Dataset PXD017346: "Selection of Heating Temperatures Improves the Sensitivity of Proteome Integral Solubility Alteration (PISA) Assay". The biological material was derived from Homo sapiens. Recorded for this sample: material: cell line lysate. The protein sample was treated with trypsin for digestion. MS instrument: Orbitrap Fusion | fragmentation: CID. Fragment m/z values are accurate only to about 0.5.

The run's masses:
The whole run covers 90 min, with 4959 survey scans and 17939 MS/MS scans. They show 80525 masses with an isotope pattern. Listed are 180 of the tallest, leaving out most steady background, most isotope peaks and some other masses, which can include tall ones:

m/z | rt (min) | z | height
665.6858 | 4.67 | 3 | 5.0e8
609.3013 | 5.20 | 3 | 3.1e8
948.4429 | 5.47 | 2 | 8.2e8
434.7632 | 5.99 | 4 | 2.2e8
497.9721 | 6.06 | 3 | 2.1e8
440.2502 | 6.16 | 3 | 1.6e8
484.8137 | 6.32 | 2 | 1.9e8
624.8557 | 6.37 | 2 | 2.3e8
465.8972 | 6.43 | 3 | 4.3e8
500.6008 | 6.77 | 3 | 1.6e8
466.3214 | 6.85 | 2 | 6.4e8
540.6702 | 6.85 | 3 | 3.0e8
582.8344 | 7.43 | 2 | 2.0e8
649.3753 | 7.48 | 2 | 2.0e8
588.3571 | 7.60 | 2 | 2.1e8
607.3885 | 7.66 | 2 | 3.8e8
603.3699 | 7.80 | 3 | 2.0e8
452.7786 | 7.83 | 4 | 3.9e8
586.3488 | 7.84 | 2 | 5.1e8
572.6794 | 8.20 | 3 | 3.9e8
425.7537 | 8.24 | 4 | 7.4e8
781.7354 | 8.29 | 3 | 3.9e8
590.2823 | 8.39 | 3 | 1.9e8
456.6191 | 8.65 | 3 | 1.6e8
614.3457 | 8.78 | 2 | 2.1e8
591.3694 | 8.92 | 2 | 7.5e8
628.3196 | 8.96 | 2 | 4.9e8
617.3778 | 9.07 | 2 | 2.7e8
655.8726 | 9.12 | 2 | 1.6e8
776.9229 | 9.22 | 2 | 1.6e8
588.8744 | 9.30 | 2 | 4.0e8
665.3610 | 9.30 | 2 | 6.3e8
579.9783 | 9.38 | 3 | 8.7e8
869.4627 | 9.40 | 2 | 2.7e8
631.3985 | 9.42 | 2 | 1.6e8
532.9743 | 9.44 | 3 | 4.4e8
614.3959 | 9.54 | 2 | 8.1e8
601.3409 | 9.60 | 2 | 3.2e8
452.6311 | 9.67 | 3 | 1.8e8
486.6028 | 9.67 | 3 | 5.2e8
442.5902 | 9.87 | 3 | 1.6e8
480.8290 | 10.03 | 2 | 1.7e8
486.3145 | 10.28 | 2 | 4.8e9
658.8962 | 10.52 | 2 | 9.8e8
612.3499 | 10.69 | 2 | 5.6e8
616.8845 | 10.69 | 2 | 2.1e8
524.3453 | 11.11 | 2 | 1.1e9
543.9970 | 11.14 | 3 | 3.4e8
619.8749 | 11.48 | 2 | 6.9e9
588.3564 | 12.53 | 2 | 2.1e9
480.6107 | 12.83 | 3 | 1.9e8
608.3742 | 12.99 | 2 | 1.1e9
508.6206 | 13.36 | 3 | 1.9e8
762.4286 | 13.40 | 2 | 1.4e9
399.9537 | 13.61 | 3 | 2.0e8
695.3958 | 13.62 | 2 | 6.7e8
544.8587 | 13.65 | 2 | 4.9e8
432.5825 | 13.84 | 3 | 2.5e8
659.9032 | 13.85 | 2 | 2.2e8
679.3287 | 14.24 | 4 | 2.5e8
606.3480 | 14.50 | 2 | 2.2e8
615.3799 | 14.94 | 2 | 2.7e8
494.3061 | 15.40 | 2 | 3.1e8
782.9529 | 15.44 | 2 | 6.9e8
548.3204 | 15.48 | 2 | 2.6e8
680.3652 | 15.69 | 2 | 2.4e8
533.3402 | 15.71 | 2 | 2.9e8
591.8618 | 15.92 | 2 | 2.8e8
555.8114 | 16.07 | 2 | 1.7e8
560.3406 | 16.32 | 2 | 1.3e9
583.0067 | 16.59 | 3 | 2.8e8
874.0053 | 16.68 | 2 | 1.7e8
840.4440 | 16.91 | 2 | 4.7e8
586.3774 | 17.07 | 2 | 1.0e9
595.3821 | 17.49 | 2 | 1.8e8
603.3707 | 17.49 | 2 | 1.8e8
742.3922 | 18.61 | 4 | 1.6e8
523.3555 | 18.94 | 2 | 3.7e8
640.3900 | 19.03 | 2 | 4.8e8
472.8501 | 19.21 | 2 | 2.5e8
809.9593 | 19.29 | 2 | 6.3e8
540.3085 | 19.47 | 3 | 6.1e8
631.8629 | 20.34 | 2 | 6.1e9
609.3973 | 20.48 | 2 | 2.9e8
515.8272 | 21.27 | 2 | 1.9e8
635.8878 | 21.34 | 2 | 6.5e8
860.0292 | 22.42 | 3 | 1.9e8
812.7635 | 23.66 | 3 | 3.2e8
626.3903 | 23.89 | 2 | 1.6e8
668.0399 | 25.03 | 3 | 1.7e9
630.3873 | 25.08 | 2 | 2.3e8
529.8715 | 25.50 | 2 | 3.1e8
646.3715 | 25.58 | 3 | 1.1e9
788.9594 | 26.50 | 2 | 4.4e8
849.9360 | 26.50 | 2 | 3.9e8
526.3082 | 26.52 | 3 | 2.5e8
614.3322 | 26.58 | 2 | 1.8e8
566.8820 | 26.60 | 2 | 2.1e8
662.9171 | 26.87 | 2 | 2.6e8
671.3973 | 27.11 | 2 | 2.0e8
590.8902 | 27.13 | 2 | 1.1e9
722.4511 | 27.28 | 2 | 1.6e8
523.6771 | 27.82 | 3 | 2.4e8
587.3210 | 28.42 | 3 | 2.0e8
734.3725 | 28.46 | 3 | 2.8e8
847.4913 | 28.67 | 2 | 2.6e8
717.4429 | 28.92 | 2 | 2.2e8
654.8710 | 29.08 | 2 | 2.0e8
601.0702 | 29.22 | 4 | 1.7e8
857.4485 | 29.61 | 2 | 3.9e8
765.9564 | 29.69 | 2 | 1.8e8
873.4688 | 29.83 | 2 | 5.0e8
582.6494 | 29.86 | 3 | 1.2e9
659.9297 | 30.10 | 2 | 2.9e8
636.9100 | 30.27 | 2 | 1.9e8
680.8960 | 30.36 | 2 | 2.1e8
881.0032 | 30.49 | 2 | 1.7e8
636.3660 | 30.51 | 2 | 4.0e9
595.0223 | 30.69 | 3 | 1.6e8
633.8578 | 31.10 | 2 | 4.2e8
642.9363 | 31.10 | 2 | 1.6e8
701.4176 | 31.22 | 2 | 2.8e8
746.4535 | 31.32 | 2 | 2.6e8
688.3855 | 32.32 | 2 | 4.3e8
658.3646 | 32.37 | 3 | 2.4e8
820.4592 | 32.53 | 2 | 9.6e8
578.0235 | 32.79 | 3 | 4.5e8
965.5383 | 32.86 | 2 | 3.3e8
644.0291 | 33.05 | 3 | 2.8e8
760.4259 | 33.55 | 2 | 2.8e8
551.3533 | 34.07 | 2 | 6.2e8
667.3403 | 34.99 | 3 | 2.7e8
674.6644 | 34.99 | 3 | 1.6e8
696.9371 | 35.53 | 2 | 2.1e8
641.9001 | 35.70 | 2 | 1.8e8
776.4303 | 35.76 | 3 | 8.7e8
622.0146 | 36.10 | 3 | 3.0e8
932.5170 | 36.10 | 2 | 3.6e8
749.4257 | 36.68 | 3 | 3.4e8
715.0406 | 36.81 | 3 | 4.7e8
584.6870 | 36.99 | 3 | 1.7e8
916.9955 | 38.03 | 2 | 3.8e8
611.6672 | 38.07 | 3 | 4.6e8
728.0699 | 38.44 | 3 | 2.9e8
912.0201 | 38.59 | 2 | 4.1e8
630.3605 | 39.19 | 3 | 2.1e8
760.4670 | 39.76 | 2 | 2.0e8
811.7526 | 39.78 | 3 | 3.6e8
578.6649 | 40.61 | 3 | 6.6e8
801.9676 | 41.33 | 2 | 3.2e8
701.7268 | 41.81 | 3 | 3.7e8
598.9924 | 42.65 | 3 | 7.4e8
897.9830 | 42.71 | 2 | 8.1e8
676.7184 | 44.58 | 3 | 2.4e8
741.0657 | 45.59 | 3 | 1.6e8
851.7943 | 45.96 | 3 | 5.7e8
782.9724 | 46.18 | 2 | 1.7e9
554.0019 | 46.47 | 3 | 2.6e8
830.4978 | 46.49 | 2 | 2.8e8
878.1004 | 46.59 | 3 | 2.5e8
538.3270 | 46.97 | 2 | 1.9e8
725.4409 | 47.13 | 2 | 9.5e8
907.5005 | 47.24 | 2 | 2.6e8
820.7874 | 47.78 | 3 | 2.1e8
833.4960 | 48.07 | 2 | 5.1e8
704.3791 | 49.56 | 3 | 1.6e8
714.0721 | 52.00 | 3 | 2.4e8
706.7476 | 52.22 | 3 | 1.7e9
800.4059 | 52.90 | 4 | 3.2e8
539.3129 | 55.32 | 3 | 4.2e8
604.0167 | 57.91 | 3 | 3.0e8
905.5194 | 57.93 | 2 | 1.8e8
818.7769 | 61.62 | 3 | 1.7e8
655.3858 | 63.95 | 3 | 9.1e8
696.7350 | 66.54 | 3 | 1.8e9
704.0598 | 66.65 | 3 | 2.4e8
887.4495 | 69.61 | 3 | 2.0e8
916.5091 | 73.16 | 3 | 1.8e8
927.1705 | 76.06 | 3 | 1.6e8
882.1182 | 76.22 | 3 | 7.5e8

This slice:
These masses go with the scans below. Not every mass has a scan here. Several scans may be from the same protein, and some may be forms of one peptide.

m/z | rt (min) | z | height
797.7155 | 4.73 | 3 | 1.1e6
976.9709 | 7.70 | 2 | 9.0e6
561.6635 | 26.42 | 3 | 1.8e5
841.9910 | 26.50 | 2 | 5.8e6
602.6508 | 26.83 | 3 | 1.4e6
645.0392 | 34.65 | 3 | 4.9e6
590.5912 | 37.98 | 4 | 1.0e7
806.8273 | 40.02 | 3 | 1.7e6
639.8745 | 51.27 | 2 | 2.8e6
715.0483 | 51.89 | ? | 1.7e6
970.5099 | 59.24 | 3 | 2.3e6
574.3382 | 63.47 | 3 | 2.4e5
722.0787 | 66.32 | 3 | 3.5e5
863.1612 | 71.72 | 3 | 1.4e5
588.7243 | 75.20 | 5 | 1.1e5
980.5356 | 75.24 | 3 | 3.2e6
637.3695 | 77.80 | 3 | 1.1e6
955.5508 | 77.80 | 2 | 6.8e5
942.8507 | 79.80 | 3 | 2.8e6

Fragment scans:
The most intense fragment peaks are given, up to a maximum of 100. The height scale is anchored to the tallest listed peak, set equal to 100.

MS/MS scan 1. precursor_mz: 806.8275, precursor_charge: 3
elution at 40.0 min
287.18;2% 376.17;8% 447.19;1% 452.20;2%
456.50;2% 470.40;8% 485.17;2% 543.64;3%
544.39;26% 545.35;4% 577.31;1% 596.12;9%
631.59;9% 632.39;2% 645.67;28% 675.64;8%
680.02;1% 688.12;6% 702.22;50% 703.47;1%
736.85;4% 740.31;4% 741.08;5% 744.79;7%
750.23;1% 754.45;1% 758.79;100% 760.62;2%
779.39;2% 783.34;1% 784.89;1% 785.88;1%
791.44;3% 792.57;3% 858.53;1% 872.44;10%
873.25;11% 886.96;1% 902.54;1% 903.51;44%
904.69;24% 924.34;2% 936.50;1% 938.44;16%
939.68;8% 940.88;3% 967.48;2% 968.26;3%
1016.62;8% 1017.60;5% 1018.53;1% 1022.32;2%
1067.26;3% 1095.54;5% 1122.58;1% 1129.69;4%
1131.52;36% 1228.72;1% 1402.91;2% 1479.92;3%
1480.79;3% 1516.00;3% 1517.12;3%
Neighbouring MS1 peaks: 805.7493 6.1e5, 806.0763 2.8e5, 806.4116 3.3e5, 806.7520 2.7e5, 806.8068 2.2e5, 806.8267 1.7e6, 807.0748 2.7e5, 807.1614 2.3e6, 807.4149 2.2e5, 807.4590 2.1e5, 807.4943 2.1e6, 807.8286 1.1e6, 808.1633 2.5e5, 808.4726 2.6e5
What each peak is: b1 at 287.18 | y1 at 376.17 | b5^2 at 470.40 | y3 at 544.39 | y3 M+1 at 545.35 | b8^2 at 596.12 | b9^2 or y14^3 at 645.67 | b10^2 at 702.22 | y12^2 at 740.31 | b11^2 at 758.79 | b13^2 at 872.44 | y6 at 903.51 | y6 M+1 at 904.69 | b14^2 at 938.44 | b5 at 939.68 | y7 at 1016.62 | y7 M+1 at 1017.60 | y8 at 1129.69 | y9 at 1228.72 | b10 at 1402.91 | y12 at 1479.92 | y12 M+1 at 1480.79 | b11 at 1516.00 | b11 M+1 at 1517.12
Possible identities:
1. [TMT6plex]-GPTPK[TMT6plex]PPGVILPMMPAK[TMT6plex] | 0.99
Protein: SH3 and PX domain-containing protein 2B (SH3PXD2B, A1X283)

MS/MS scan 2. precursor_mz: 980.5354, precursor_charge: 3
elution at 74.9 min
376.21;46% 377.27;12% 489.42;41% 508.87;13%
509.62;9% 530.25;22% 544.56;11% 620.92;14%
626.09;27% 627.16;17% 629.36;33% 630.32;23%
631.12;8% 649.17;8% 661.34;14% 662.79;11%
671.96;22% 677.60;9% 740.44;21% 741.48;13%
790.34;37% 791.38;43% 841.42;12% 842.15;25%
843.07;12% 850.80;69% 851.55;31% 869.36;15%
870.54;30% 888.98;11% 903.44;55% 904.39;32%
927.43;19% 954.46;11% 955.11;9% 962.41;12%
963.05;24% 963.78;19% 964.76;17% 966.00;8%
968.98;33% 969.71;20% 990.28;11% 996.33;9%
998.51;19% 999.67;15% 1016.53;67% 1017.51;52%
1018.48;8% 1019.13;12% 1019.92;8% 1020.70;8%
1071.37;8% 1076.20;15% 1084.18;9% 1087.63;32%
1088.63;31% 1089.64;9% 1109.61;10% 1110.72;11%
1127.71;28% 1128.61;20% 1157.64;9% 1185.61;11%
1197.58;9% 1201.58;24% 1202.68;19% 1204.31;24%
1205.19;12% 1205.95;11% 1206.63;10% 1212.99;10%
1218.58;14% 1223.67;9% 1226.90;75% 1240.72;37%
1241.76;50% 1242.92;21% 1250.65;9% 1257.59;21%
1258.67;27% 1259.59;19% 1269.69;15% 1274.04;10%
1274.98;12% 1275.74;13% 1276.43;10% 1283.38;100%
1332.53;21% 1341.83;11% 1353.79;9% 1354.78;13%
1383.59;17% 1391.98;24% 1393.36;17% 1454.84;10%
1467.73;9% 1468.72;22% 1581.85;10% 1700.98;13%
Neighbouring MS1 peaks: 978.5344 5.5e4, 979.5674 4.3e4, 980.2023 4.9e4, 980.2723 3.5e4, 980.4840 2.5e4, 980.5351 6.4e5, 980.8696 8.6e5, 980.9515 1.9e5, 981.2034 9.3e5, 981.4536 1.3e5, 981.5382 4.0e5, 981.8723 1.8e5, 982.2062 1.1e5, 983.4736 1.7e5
What each peak is: y1 at 376.21 | y1 M+1 at 377.27 | y2 at 489.42 | b3 at 530.25 | b4 at 661.34 | y4 at 740.44 | y4 M+1 at 741.48 | b5 at 790.34 | y11^2 at 791.38 | y12^2 or b14-H2O^2 at 841.42 | b14^2 at 850.80 | b6 at 903.44 | b6 M+1 at 904.39 | y14^2 at 927.43 | y15^2 or b16-H2O^2 at 962.41 | y6 at 998.51 | y6 M+1 at 999.67 | b7 at 1016.53 | b7 M+1 at 1017.51 | y16^2 at 1019.13 | b8 at 1087.63 | y7 at 1127.71 | y7 M+1 at 1128.61 | b19^2 at 1157.64 | b9 at 1201.58 | b9 M+1 at 1202.68 | y8 at 1240.72 | b10 at 1258.67 | b10 M+1 at 1259.59 | y9 at 1353.79 | y10 at 1467.73
Possible identities:
1. [TMT6plex]-NSVMELIANGTLNILEEENHIK[TMT6plex] | 0.99
Protein: Exportin-5 (XPO5, Q9HAV4)

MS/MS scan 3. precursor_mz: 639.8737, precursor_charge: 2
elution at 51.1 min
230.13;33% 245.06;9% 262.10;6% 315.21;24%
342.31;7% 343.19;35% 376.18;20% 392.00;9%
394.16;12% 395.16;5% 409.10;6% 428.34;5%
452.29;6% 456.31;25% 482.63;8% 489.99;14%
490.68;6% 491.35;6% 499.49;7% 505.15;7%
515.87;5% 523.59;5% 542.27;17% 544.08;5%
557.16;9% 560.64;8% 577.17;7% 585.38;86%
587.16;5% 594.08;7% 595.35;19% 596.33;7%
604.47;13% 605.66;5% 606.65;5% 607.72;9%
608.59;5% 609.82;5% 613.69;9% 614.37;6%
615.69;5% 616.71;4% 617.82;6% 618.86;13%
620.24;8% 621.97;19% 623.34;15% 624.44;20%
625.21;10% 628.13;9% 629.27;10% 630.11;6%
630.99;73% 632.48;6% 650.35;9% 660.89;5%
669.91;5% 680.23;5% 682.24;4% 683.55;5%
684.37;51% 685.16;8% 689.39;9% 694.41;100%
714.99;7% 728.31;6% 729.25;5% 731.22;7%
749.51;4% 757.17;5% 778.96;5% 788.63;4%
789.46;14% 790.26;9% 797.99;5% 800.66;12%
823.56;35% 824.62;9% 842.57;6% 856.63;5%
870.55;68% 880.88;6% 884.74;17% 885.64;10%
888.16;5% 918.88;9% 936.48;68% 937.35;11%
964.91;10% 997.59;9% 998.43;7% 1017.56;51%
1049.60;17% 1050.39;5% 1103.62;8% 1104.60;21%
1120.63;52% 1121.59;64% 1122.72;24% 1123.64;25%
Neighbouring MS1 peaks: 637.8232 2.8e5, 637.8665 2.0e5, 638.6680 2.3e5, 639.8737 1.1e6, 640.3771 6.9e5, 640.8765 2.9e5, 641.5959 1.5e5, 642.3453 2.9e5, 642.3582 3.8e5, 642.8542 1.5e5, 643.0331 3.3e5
What each peak is: y2-NH3 at 245.06 | y2 at 262.10 | a1 at 315.21 | b1 at 343.19 | a2 at 428.34 | b2 at 456.31 | b3 at 585.38 | y4 at 595.35 | y4 M+1 at 596.33 | precursor-H2O^2 at 630.99 | b4 at 684.37 | y5 at 694.41 | y6 at 823.56 | y6 M+1 at 824.62 | a5 at 842.57 | b5 at 870.55 | y7 at 936.48 | y7 M+1 at 937.35 | b6 at 1017.56 | b7 at 1104.60
Possible identities:
1. [TMT6plex]-LLEVWFSR | 0.99
Protein: S-adenosylmethionine decarboxylase proenzyme (AMD1, P17707)

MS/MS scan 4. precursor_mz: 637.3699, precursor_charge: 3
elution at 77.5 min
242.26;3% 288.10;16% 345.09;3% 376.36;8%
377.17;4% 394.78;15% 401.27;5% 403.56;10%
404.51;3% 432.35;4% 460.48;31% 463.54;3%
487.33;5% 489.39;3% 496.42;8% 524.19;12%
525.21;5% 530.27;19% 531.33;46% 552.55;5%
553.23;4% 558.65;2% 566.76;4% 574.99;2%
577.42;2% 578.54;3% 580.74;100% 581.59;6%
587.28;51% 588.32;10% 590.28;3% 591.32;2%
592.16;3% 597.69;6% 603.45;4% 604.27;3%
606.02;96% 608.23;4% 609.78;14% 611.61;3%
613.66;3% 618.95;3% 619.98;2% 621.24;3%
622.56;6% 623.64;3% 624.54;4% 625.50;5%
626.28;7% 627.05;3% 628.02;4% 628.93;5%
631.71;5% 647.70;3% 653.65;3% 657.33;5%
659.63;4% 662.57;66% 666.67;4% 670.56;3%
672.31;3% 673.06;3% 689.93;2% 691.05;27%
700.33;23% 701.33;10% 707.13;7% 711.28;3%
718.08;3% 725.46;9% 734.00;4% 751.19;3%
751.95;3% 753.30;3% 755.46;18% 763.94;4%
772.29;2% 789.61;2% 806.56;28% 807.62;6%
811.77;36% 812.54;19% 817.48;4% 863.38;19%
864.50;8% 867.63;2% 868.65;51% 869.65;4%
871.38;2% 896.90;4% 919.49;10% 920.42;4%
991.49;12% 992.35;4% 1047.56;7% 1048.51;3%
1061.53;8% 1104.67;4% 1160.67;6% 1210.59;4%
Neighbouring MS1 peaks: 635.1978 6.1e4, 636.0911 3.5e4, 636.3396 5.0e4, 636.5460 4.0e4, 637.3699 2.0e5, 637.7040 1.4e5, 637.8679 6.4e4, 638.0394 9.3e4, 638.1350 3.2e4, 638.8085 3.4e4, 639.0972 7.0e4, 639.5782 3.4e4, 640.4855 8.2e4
What each peak is: y2 at 288.10 | y3 at 401.27 | b6^2 at 460.48 | b7^2 at 524.19 | y4 at 530.27 | y5 at 587.28 | b8^2 at 606.02 | b9^2 at 662.57 | b10^2 at 691.05 | y6 at 700.33 | y6 M+1 at 701.33 | b11^2 at 755.46 | b12^2 at 811.77 | y7 at 863.38 | y7 M+1 at 864.50 | b13^2 at 868.65 | b6 at 919.49 | b6 M+1 at 920.42 | y8 at 991.49 | y8 M+1 at 992.35 | b7 at 1047.56 | b7 M+1 at 1048.51 | y9 at 1104.67 | b8 at 1210.59
Possible identities:
1. [TMT6plex]-YNVTVIQYIGELLR | 0.99
Protein: Long-chain fatty acid transport protein 2 (SLC27A2, O14975)

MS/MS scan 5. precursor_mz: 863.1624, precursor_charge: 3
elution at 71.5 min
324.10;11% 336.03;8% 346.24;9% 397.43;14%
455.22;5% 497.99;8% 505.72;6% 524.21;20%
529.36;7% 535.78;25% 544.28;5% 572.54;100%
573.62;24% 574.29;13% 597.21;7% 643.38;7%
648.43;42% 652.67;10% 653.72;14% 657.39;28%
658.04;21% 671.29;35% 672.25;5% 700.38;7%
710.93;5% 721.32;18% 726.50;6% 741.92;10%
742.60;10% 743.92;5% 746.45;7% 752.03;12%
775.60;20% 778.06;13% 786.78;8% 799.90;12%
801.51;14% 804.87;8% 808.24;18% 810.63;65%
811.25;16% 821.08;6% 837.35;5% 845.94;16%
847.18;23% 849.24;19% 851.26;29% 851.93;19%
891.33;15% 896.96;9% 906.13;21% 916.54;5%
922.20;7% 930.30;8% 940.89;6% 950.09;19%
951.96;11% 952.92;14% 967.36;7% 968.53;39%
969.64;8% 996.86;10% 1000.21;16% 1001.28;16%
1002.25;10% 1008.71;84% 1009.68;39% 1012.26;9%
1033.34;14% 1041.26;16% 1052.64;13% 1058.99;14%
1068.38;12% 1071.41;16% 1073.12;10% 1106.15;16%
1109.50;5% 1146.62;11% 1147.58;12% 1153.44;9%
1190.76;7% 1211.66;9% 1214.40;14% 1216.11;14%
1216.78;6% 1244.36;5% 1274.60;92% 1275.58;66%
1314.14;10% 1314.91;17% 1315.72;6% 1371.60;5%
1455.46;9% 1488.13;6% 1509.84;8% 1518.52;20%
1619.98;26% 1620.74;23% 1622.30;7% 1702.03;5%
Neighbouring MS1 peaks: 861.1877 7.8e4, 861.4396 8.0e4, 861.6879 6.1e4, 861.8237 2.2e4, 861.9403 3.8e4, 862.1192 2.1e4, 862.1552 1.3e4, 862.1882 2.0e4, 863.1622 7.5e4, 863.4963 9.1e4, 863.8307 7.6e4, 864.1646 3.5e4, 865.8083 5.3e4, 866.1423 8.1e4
What each peak is: b2 at 529.36 | y3 at 572.54 | y3 M+1 at 573.62 | a3 at 648.43 | y10^2 at 657.39 | y4 at 671.29 | y4 M+1 at 672.25 | y11^2 at 721.32 | y12^2 at 778.06 | b11-H2O^2 at 801.51 | b11^2 at 810.63 | b14-H2O^2 at 950.09 | y7 at 968.53 | y7 M+1 at 969.64 | b15^2 at 1008.71 | b6 at 1033.34 | y8-NH3 at 1052.64 | b7 at 1146.62 | y9 at 1216.78 | b8 at 1274.60 | b8 M+1 at 1275.58 | b9 at 1371.60 | b10 at 1518.52
Possible identities:
1. [TMT6plex]-WIFQDNLQPFTPSLVPVK[TMT6plex] | 0.99
Protein: Ligand-dependent nuclear receptor-interacting factor 1 (LRIF1, Q5T3J3)

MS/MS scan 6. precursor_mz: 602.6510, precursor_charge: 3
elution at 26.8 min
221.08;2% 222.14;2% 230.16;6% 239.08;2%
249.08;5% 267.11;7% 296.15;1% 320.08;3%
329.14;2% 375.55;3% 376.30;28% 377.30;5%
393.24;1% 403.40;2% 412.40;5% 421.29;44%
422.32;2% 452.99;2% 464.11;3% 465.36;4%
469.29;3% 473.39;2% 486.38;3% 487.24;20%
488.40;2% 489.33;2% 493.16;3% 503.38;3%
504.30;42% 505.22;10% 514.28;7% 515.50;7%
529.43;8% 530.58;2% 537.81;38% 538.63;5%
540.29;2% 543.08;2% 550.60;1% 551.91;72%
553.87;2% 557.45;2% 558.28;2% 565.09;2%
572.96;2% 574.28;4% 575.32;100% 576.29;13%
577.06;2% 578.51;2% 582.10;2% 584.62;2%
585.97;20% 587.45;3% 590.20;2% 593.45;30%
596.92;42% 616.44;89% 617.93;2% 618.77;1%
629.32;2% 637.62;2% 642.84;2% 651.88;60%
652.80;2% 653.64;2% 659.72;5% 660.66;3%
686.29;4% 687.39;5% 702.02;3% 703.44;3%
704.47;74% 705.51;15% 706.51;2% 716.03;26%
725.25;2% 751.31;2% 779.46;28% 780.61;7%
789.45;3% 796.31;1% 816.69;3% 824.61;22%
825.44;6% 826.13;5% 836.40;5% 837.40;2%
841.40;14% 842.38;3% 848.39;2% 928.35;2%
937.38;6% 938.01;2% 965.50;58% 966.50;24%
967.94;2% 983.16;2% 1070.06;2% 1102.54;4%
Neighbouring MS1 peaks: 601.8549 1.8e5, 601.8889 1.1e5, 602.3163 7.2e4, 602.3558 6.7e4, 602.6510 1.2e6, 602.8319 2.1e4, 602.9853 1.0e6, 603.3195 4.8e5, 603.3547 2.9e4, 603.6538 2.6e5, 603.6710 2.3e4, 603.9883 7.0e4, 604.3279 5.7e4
What each peak is: y1 at 376.30 | y5^2 at 421.29 | y2-H2O at 486.38 | y2-NH3 at 487.24 | y2-NH3 M+1 at 488.40 | y2 at 504.30 | y2 M+1 at 505.22 | y6^2 at 514.28 | b6^2 at 551.91 | y3 at 575.32 | y3 M+1 at 576.29 | b3 at 593.45 | precursor-H2O^3 at 596.92 | b7^2 at 616.44 | b8^2 at 651.88 | y4 at 704.47 | y4 M+1 at 705.51 | b9^2 at 716.03 | b4 at 779.46 | b4 M+1 at 780.61 | y5-NH3 at 824.61 | y5-NH3 M+1 at 825.44 | y5 at 841.40 | y5 M+1 at 842.38 | b5 at 965.50 | b5 M+1 at 966.50 | b6 at 1102.54
Possible identities:
1. [TMT6plex]-FSEWWHEAQK[TMT6plex] | 0.99
Protein: DNA excision repair protein ERCC-5 (ERCC5, P28715)

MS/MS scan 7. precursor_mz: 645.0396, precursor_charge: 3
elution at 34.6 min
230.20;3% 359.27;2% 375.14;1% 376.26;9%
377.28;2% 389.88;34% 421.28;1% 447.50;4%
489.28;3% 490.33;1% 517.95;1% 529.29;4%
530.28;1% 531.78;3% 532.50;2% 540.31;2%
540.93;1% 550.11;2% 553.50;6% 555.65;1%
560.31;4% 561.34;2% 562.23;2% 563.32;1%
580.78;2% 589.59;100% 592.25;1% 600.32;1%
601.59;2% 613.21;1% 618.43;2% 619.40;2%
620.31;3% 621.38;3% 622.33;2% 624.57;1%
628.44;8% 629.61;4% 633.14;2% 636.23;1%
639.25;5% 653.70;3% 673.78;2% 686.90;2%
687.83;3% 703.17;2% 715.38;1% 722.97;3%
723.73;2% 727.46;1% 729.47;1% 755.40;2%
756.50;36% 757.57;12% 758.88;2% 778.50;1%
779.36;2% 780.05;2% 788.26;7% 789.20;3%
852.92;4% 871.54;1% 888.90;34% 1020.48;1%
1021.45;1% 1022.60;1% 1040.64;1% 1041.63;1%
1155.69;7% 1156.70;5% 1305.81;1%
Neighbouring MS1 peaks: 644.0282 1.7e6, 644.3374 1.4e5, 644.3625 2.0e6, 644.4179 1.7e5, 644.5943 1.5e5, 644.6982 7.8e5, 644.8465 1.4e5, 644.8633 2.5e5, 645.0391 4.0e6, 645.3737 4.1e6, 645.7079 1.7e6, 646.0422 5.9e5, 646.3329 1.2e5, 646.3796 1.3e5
What each peak is: none
Possible identities: no confident match

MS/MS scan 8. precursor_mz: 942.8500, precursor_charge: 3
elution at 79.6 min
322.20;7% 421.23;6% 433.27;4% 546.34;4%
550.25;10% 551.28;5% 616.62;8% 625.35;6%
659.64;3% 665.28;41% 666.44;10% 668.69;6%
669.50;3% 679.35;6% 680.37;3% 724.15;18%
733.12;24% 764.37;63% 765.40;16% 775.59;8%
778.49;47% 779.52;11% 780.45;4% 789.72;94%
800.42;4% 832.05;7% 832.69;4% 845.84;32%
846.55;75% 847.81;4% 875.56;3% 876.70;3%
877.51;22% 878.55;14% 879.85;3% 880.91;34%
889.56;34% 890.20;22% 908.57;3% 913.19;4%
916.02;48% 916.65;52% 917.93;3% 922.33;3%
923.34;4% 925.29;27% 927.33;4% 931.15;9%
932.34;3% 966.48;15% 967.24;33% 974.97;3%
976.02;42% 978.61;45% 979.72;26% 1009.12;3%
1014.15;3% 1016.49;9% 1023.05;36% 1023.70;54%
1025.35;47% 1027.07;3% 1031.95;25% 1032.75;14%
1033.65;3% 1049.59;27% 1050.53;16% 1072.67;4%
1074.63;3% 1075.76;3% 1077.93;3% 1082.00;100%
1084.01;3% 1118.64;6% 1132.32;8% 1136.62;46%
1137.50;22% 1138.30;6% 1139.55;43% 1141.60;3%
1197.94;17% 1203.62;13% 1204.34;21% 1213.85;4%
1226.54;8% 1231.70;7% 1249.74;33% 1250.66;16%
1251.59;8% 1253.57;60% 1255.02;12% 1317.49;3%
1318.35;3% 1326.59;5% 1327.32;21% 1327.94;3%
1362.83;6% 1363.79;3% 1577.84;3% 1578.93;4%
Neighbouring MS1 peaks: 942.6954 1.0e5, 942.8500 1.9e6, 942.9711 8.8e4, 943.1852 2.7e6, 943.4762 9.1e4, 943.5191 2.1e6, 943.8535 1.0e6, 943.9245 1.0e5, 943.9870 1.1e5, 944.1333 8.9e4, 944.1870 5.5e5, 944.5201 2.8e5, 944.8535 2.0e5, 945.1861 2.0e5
What each peak is: y2 at 322.20 | y3 at 421.23 | y4 at 550.25 | y4 M+1 at 551.28 | y5 at 665.28 | y5 M+1 at 666.44 | b4 at 679.35 | b4 M+1 at 680.37 | b11-H2O^2 at 724.15 | b11^2 at 733.12 | y6 at 764.37 | y6 M+1 at 765.40 | b5 at 778.49 | b5 M+1 at 779.52 | y14^2 or b12^2 at 789.72 | y15^2 or b13^2 at 845.84 | b6 at 875.56 | y7 at 877.51 | y7 M+1 at 878.55 | b14^2 at 889.56 | b15-H2O^2 at 916.02 | b15^2 at 925.29 | b16-H2O^2 at 966.48 | b16^2 at 976.02 | y8 at 978.61 | y8 M+1 at 979.72 | y18^2 at 1025.35 | b17^2 at 1031.95 | y9 at 1049.59 | y9 M+1 at 1050.53 | b18-H2O^2 at 1072.67 | y19^2 at 1074.63 | b18^2 at 1082.00 | y10 or b8 at 1136.62 | b19^2 at 1139.55 | b20^2 at 1203.62 | y11 or b9 at 1249.74 | b21^2 at 1253.57 | y12 at 1362.83 | y12 M+1 at 1363.79
Possible identities:
1. [TMT6plex]-AQHIVPC[Carbamidomethyl]TISQLLSATLVDEVFR | 0.99
Protein: Replication protein A 32 kDa subunit (RPA2, P15927)

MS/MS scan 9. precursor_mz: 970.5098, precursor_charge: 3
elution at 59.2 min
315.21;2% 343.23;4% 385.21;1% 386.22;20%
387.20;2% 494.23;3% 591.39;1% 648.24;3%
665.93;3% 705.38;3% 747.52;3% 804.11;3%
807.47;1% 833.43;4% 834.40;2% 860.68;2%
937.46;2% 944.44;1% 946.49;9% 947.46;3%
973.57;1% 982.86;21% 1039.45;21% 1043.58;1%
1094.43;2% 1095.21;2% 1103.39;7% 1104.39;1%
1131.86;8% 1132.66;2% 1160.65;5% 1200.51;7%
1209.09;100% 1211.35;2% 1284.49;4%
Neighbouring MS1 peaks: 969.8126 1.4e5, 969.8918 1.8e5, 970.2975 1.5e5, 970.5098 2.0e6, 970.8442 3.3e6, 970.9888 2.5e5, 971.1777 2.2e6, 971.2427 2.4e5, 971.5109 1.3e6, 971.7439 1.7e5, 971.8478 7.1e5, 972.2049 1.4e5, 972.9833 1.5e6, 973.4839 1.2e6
What each peak is: b1 at 343.23 | b2 at 494.23 | b4 at 648.24 | y10^2 at 665.93 | b5 at 705.38 | y11^2 at 747.52 | y12^2 at 804.11 | y5 at 807.47 | b6 at 833.43 | b6 M+1 at 834.40 | b7 at 946.49 | b7 M+1 at 947.46 | y15^2 at 982.86 | y16^2 at 1039.45 | y17^2 at 1103.39 | y18^2 at 1131.86 | y20^2 at 1209.09
Possible identities:
1. [TMT6plex]-LC[Trioxidation]PGGQLPFLLYGTEVHTDTNK[TMT6plex] | 0.90
Protein: Chloride intracellular channel protein 1 (CLIC1, O00299)

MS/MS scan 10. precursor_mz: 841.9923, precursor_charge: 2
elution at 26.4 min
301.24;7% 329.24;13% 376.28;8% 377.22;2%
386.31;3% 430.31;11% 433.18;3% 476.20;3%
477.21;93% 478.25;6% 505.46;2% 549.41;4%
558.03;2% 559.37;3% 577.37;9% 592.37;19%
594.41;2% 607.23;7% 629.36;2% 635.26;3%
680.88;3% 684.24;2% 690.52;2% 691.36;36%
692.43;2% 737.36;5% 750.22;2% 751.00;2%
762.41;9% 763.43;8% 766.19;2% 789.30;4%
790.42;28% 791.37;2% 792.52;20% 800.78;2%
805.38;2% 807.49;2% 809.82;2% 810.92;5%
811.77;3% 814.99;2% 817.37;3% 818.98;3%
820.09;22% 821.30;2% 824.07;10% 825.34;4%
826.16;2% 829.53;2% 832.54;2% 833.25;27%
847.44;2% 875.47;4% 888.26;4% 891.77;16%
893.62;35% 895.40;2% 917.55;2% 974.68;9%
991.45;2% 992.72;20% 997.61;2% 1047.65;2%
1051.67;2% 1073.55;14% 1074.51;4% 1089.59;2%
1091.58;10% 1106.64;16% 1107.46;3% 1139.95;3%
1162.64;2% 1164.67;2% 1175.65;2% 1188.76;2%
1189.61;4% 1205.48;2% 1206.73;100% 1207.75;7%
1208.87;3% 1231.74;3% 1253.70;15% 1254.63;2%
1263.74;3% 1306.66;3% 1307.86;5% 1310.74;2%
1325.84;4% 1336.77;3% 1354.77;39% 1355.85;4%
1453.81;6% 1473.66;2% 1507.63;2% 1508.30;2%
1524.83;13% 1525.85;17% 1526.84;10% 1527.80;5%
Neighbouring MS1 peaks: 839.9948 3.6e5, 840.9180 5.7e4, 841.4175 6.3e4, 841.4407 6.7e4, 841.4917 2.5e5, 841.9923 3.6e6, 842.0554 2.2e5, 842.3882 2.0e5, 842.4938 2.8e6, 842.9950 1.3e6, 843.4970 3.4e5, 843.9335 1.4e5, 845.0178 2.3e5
What each peak is: a1 at 301.24 | b1 at 329.24 | y1 at 376.28 | y1 M+1 at 377.22 | b2 at 430.31 | y2 at 477.21 | y2 M+1 at 478.25 | a3 at 549.41 | b3-H2O at 559.37 | b3 at 577.37 | y3 at 592.37 | y4 or b4 at 691.36 | a5 at 762.41 | b5 at 790.42 | b5 M+1 at 791.37 | y5 at 792.52 | precursor-H2O^2 at 833.25 | y6-H2O at 875.47 | b6 at 891.77 | y6 at 893.62 | b7-H2O or y7-H2O at 974.68 | y7 or b7 at 992.72 | b8-H2O at 1073.55 | y8-NH3 at 1089.59 | b8 at 1091.58 | y8 at 1106.64 | y8 M+1 at 1107.46 | b9-NH3 at 1189.61 | b9 at 1206.73 | b9 M+1 at 1207.75 | y9 at 1253.70 | y9 M+1 at 1254.63 | b10 at 1307.86 | y10-H2O at 1336.77 | y10 at 1354.77 | y10 M+1 at 1355.85
Possible identities:
1. [TMT6plex]-VTFNVTTVDTK[TMT6plex] | 0.99
Protein: Chloride intracellular channel protein 1 (CLIC1, O00299)

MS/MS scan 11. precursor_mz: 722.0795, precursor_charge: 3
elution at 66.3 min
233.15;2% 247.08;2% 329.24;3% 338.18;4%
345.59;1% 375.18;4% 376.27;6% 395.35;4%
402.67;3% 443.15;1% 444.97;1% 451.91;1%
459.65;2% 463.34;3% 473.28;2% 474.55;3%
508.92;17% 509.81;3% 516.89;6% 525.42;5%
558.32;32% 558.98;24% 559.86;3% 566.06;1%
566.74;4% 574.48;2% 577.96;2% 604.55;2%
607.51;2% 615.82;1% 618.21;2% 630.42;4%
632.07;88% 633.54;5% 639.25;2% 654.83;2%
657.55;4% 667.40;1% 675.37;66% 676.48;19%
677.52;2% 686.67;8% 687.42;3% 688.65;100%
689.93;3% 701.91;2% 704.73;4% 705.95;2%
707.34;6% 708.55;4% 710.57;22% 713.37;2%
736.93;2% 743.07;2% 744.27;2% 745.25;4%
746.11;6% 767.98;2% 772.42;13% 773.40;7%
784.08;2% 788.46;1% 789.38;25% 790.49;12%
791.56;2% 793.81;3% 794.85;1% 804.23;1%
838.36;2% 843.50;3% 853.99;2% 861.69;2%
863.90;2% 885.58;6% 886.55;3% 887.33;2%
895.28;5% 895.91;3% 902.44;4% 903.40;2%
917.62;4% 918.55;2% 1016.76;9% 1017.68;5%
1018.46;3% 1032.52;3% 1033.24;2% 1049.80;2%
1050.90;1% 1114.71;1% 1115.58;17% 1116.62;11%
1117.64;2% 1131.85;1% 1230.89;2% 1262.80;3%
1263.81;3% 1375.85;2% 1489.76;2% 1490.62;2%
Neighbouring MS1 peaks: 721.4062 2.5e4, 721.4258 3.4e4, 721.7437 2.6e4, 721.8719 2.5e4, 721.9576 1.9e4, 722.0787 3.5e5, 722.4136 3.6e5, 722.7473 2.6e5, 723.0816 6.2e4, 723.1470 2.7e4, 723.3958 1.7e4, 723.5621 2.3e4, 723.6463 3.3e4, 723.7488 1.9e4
What each peak is: y4^2 at 338.18 | y1 at 376.27 | y5^2 at 395.35 | y2 at 463.34 | b6^2 at 508.92 | y7^2 at 525.42 | b7^2 at 558.32 | b8^2 at 632.07 | y4 at 675.37 | y4 M+1 at 676.48 | b9^2 at 688.65 | b3 at 707.34 | y5-NH3 at 772.42 | y5-NH3 M+1 at 773.40 | y5 at 789.38 | y5 M+1 at 790.49 | y6 at 902.44 | y6 M+1 at 903.40 | b5 at 917.62 | b5 M+1 at 918.55 | y7-NH3 at 1032.52 | b7 at 1115.58 | b7 M+1 at 1116.62 | b8 at 1262.80
Possible identities:
1. [TMT6plex]-QWYPIVVFLNPDSK[TMT6plex] | 0.99
Protein: Tight junction protein 1 (TJP1, Q07157)

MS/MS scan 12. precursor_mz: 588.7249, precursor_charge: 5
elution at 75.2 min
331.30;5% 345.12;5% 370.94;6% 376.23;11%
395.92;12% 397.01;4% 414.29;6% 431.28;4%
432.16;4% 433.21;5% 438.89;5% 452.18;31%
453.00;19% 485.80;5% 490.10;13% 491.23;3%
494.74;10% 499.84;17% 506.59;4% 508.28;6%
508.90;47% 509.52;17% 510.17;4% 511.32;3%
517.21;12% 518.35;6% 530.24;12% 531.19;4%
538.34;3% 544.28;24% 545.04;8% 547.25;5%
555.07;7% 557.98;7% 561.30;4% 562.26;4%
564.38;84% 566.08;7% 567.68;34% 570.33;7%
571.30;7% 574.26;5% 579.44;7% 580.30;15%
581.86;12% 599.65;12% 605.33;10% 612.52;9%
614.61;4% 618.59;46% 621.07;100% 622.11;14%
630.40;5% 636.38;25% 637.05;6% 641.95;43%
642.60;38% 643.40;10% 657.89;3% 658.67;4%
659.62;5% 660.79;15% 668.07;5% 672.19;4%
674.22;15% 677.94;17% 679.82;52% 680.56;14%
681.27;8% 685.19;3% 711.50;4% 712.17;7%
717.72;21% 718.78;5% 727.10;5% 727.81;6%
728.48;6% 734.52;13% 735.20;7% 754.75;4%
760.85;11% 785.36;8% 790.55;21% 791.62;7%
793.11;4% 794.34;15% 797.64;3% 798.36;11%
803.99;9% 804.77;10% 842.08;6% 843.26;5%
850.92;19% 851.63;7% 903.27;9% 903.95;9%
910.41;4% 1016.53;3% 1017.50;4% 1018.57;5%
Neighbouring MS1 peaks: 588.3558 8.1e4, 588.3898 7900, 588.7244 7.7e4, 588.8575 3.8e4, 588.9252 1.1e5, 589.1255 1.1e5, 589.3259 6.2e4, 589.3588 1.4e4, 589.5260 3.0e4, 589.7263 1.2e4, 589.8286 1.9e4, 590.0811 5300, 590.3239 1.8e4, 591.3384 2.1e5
Same neutral mass as scan 2, in a different charge state and at about the same time. Recurring here: scan 2's b3, b7, b14^2 and y1.
What each peak is: y1 at 376.23 | b2 at 431.28 | b7^2 at 508.90 | b3 at 530.24 | b3 M+1 at 531.19 | y7^2 at 564.38 | y14^3 at 618.59 | y8^2 at 621.07 | y16^3 at 679.82 | b11^2 at 680.56 | y17^3 at 717.72 | y10^2 at 734.52 | b14^2 at 850.92 | b7 at 1016.53
Possible identities:
1. [TMT6plex]-NSVMELIANGTLNILEEENHIK[TMT6plex] | 0.99
Protein: Exportin-5 (XPO5, Q9HAV4)

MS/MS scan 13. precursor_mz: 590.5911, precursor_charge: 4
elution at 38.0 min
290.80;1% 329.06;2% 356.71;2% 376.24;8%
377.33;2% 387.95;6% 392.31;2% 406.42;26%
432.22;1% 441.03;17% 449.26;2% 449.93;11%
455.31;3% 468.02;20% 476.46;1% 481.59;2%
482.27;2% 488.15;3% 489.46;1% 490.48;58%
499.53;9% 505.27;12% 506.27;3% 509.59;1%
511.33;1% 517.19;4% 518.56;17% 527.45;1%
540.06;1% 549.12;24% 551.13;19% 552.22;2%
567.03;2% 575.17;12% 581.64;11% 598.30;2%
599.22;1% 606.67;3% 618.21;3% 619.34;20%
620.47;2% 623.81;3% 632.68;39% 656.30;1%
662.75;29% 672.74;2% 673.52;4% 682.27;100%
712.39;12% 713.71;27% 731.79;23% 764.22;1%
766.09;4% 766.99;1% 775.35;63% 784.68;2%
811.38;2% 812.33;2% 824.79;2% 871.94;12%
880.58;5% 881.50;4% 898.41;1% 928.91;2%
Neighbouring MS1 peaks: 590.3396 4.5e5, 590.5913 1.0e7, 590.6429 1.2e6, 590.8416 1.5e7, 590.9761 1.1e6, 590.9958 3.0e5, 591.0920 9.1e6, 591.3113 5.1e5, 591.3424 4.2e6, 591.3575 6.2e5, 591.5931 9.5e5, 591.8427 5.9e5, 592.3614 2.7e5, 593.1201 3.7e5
What each peak is: none
Possible identities: no peptide assigned

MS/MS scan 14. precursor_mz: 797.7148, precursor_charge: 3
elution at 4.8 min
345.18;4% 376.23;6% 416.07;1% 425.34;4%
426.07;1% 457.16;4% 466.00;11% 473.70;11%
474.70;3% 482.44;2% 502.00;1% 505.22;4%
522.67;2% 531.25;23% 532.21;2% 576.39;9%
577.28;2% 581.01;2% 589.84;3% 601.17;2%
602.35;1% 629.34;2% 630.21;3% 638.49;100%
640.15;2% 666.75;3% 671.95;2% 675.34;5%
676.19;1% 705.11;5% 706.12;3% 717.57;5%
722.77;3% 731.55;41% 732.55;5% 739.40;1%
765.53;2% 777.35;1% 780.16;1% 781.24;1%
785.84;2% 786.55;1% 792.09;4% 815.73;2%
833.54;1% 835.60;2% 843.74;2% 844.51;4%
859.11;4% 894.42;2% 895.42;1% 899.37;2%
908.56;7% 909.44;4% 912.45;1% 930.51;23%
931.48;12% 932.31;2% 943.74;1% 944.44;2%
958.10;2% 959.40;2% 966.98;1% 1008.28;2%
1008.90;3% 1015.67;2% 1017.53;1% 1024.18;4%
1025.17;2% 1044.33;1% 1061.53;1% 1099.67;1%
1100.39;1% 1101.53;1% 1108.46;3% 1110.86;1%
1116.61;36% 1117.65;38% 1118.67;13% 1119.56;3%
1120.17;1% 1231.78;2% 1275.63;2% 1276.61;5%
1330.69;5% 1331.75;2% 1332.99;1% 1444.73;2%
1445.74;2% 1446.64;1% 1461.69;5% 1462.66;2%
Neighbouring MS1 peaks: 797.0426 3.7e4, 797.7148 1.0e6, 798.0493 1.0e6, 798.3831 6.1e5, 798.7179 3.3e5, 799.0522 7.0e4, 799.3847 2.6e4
What each peak is: b1 at 345.18 | y1 at 376.23 | y6^2 at 466.00 | b6^2 at 473.70 | y2 at 505.22 | b7^2 at 531.25 | y3 at 576.39 | y3 M+1 at 577.28 | b9-H2O^2 at 629.34 | b9^2 at 638.49 | b10^2 at 666.75 | b4 at 675.34 | b4 M+1 at 676.19 | b11^2 at 731.55 | y13^2 at 859.11 | b14-H2O^2 at 899.37 | b14^2 at 908.56 | y6 at 930.51 | y6 M+1 at 931.48 | y16^2 at 1024.18 | y8 at 1116.61 | b9 at 1275.63 | y10 at 1330.69 | y10 M+1 at 1331.75 | y11 at 1445.74 | y11 M+1 at 1446.64 | b11 at 1461.69 | b11 M+1 at 1462.66
Possible identities:
1. [TMT6plex]-DNSERDDVDGEPQEAEK[TMT6plex] | 0.99
Protein: DNA excision repair protein ERCC-5 (ERCC5, P28715)

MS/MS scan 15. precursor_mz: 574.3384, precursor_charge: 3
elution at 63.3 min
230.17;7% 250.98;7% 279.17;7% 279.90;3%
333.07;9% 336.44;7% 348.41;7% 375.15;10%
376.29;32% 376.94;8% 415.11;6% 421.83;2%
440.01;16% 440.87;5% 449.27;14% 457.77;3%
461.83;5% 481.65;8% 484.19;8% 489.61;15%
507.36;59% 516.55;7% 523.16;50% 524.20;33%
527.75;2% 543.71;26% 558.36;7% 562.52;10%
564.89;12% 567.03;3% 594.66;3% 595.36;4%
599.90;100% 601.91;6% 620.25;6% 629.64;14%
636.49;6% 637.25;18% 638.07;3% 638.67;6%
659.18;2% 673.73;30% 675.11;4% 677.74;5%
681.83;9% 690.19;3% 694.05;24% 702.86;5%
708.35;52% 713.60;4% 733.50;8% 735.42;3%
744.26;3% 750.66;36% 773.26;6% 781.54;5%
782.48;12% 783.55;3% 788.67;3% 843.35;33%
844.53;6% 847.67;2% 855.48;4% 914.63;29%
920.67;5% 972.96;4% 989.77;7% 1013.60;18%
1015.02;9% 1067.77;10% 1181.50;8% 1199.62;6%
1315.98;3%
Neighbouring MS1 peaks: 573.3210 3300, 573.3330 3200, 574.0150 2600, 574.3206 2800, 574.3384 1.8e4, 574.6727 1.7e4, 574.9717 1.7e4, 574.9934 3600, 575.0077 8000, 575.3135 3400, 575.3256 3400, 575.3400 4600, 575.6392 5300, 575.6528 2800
What each peak is: b2 at 279.17 | y1 at 376.29 | y6^2 at 440.01 | b4 at 449.27 | b9^2 at 457.77 | y7^2 at 489.61 | b10^2 at 507.36 | y2 at 523.16 | b12^2 at 599.90 | y10^2 at 637.25 | b13^2 at 673.73 | y4 at 708.35 | b8 at 843.35 | b8 M+1 at 844.53 | b9 at 914.63 | b10 at 1013.60
Possible identities:
1. MFGIPVVVAVNAFK[TMT6plex] | 0.99
Protein: C-1-tetrahydrofolate synthase, cytoplasmic (MTHFD1, P11586)

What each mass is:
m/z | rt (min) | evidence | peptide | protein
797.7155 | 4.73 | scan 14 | [TMT6plex]-DNSERDDVDGEPQEAEK[TMT6plex] | ERCC5
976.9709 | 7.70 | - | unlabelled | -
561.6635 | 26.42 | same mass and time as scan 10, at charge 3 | [TMT6plex]-VTFNVTTVDTK[TMT6plex] | CLIC1
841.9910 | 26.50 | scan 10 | [TMT6plex]-VTFNVTTVDTK[TMT6plex] | CLIC1
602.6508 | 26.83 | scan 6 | [TMT6plex]-FSEWWHEAQK[TMT6plex] | ERCC5
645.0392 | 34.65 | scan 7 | unlabelled | -
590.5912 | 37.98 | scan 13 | unlabelled | -
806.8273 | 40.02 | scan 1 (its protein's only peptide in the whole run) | [TMT6plex]-GPTPK[TMT6plex]PPGVILPMMPAK[TMT6plex] | SH3PXD2B (rests on one peptide)
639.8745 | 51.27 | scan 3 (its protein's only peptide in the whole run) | [TMT6plex]-LLEVWFSR | AMD1 (rests on one peptide)
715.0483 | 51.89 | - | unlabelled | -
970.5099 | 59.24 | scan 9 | [TMT6plex]-LC[Trioxidation]PGGQLPFLLYGTEVHTDTNK[TMT6plex] | CLIC1
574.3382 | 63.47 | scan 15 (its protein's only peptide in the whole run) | MFGIPVVVAVNAFK[TMT6plex] | MTHFD1 (rests on one peptide)
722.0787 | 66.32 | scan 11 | [TMT6plex]-QWYPIVVFLNPDSK[TMT6plex] | TJP1
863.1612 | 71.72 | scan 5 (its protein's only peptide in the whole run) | [TMT6plex]-WIFQDNLQPFTPSLVPVK[TMT6plex] | LRIF1 (rests on one peptide)
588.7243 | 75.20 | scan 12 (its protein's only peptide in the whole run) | [TMT6plex]-NSVMELIANGTLNILEEENHIK[TMT6plex] | XPO5 (rests on one peptide)
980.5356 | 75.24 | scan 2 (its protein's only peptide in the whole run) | [TMT6plex]-NSVMELIANGTLNILEEENHIK[TMT6plex] | XPO5 (rests on one peptide)
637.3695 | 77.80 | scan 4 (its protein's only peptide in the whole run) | [TMT6plex]-YNVTVIQYIGELLR | SLC27A2 (rests on one peptide)
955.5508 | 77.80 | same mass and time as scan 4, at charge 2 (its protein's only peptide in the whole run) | [TMT6plex]-YNVTVIQYIGELLR | SLC27A2 (rests on one peptide)
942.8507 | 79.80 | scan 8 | [TMT6plex]-AQHIVPC[Carbamidomethyl]TISQLLSATLVDEVFR | RPA2

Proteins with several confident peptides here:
- Scans 6 and 14: 2 peptides of DNA excision repair protein ERCC-5 (ERCC5, P28715). These scans cover residues 703-719 and 892-901 of its 1186 residues.
- Scans 9 and 10: 2 peptides of Chloride intracellular channel protein 1 (CLIC1, O00299). These scans cover residues 39-49 and 58-79 of its 241 residues.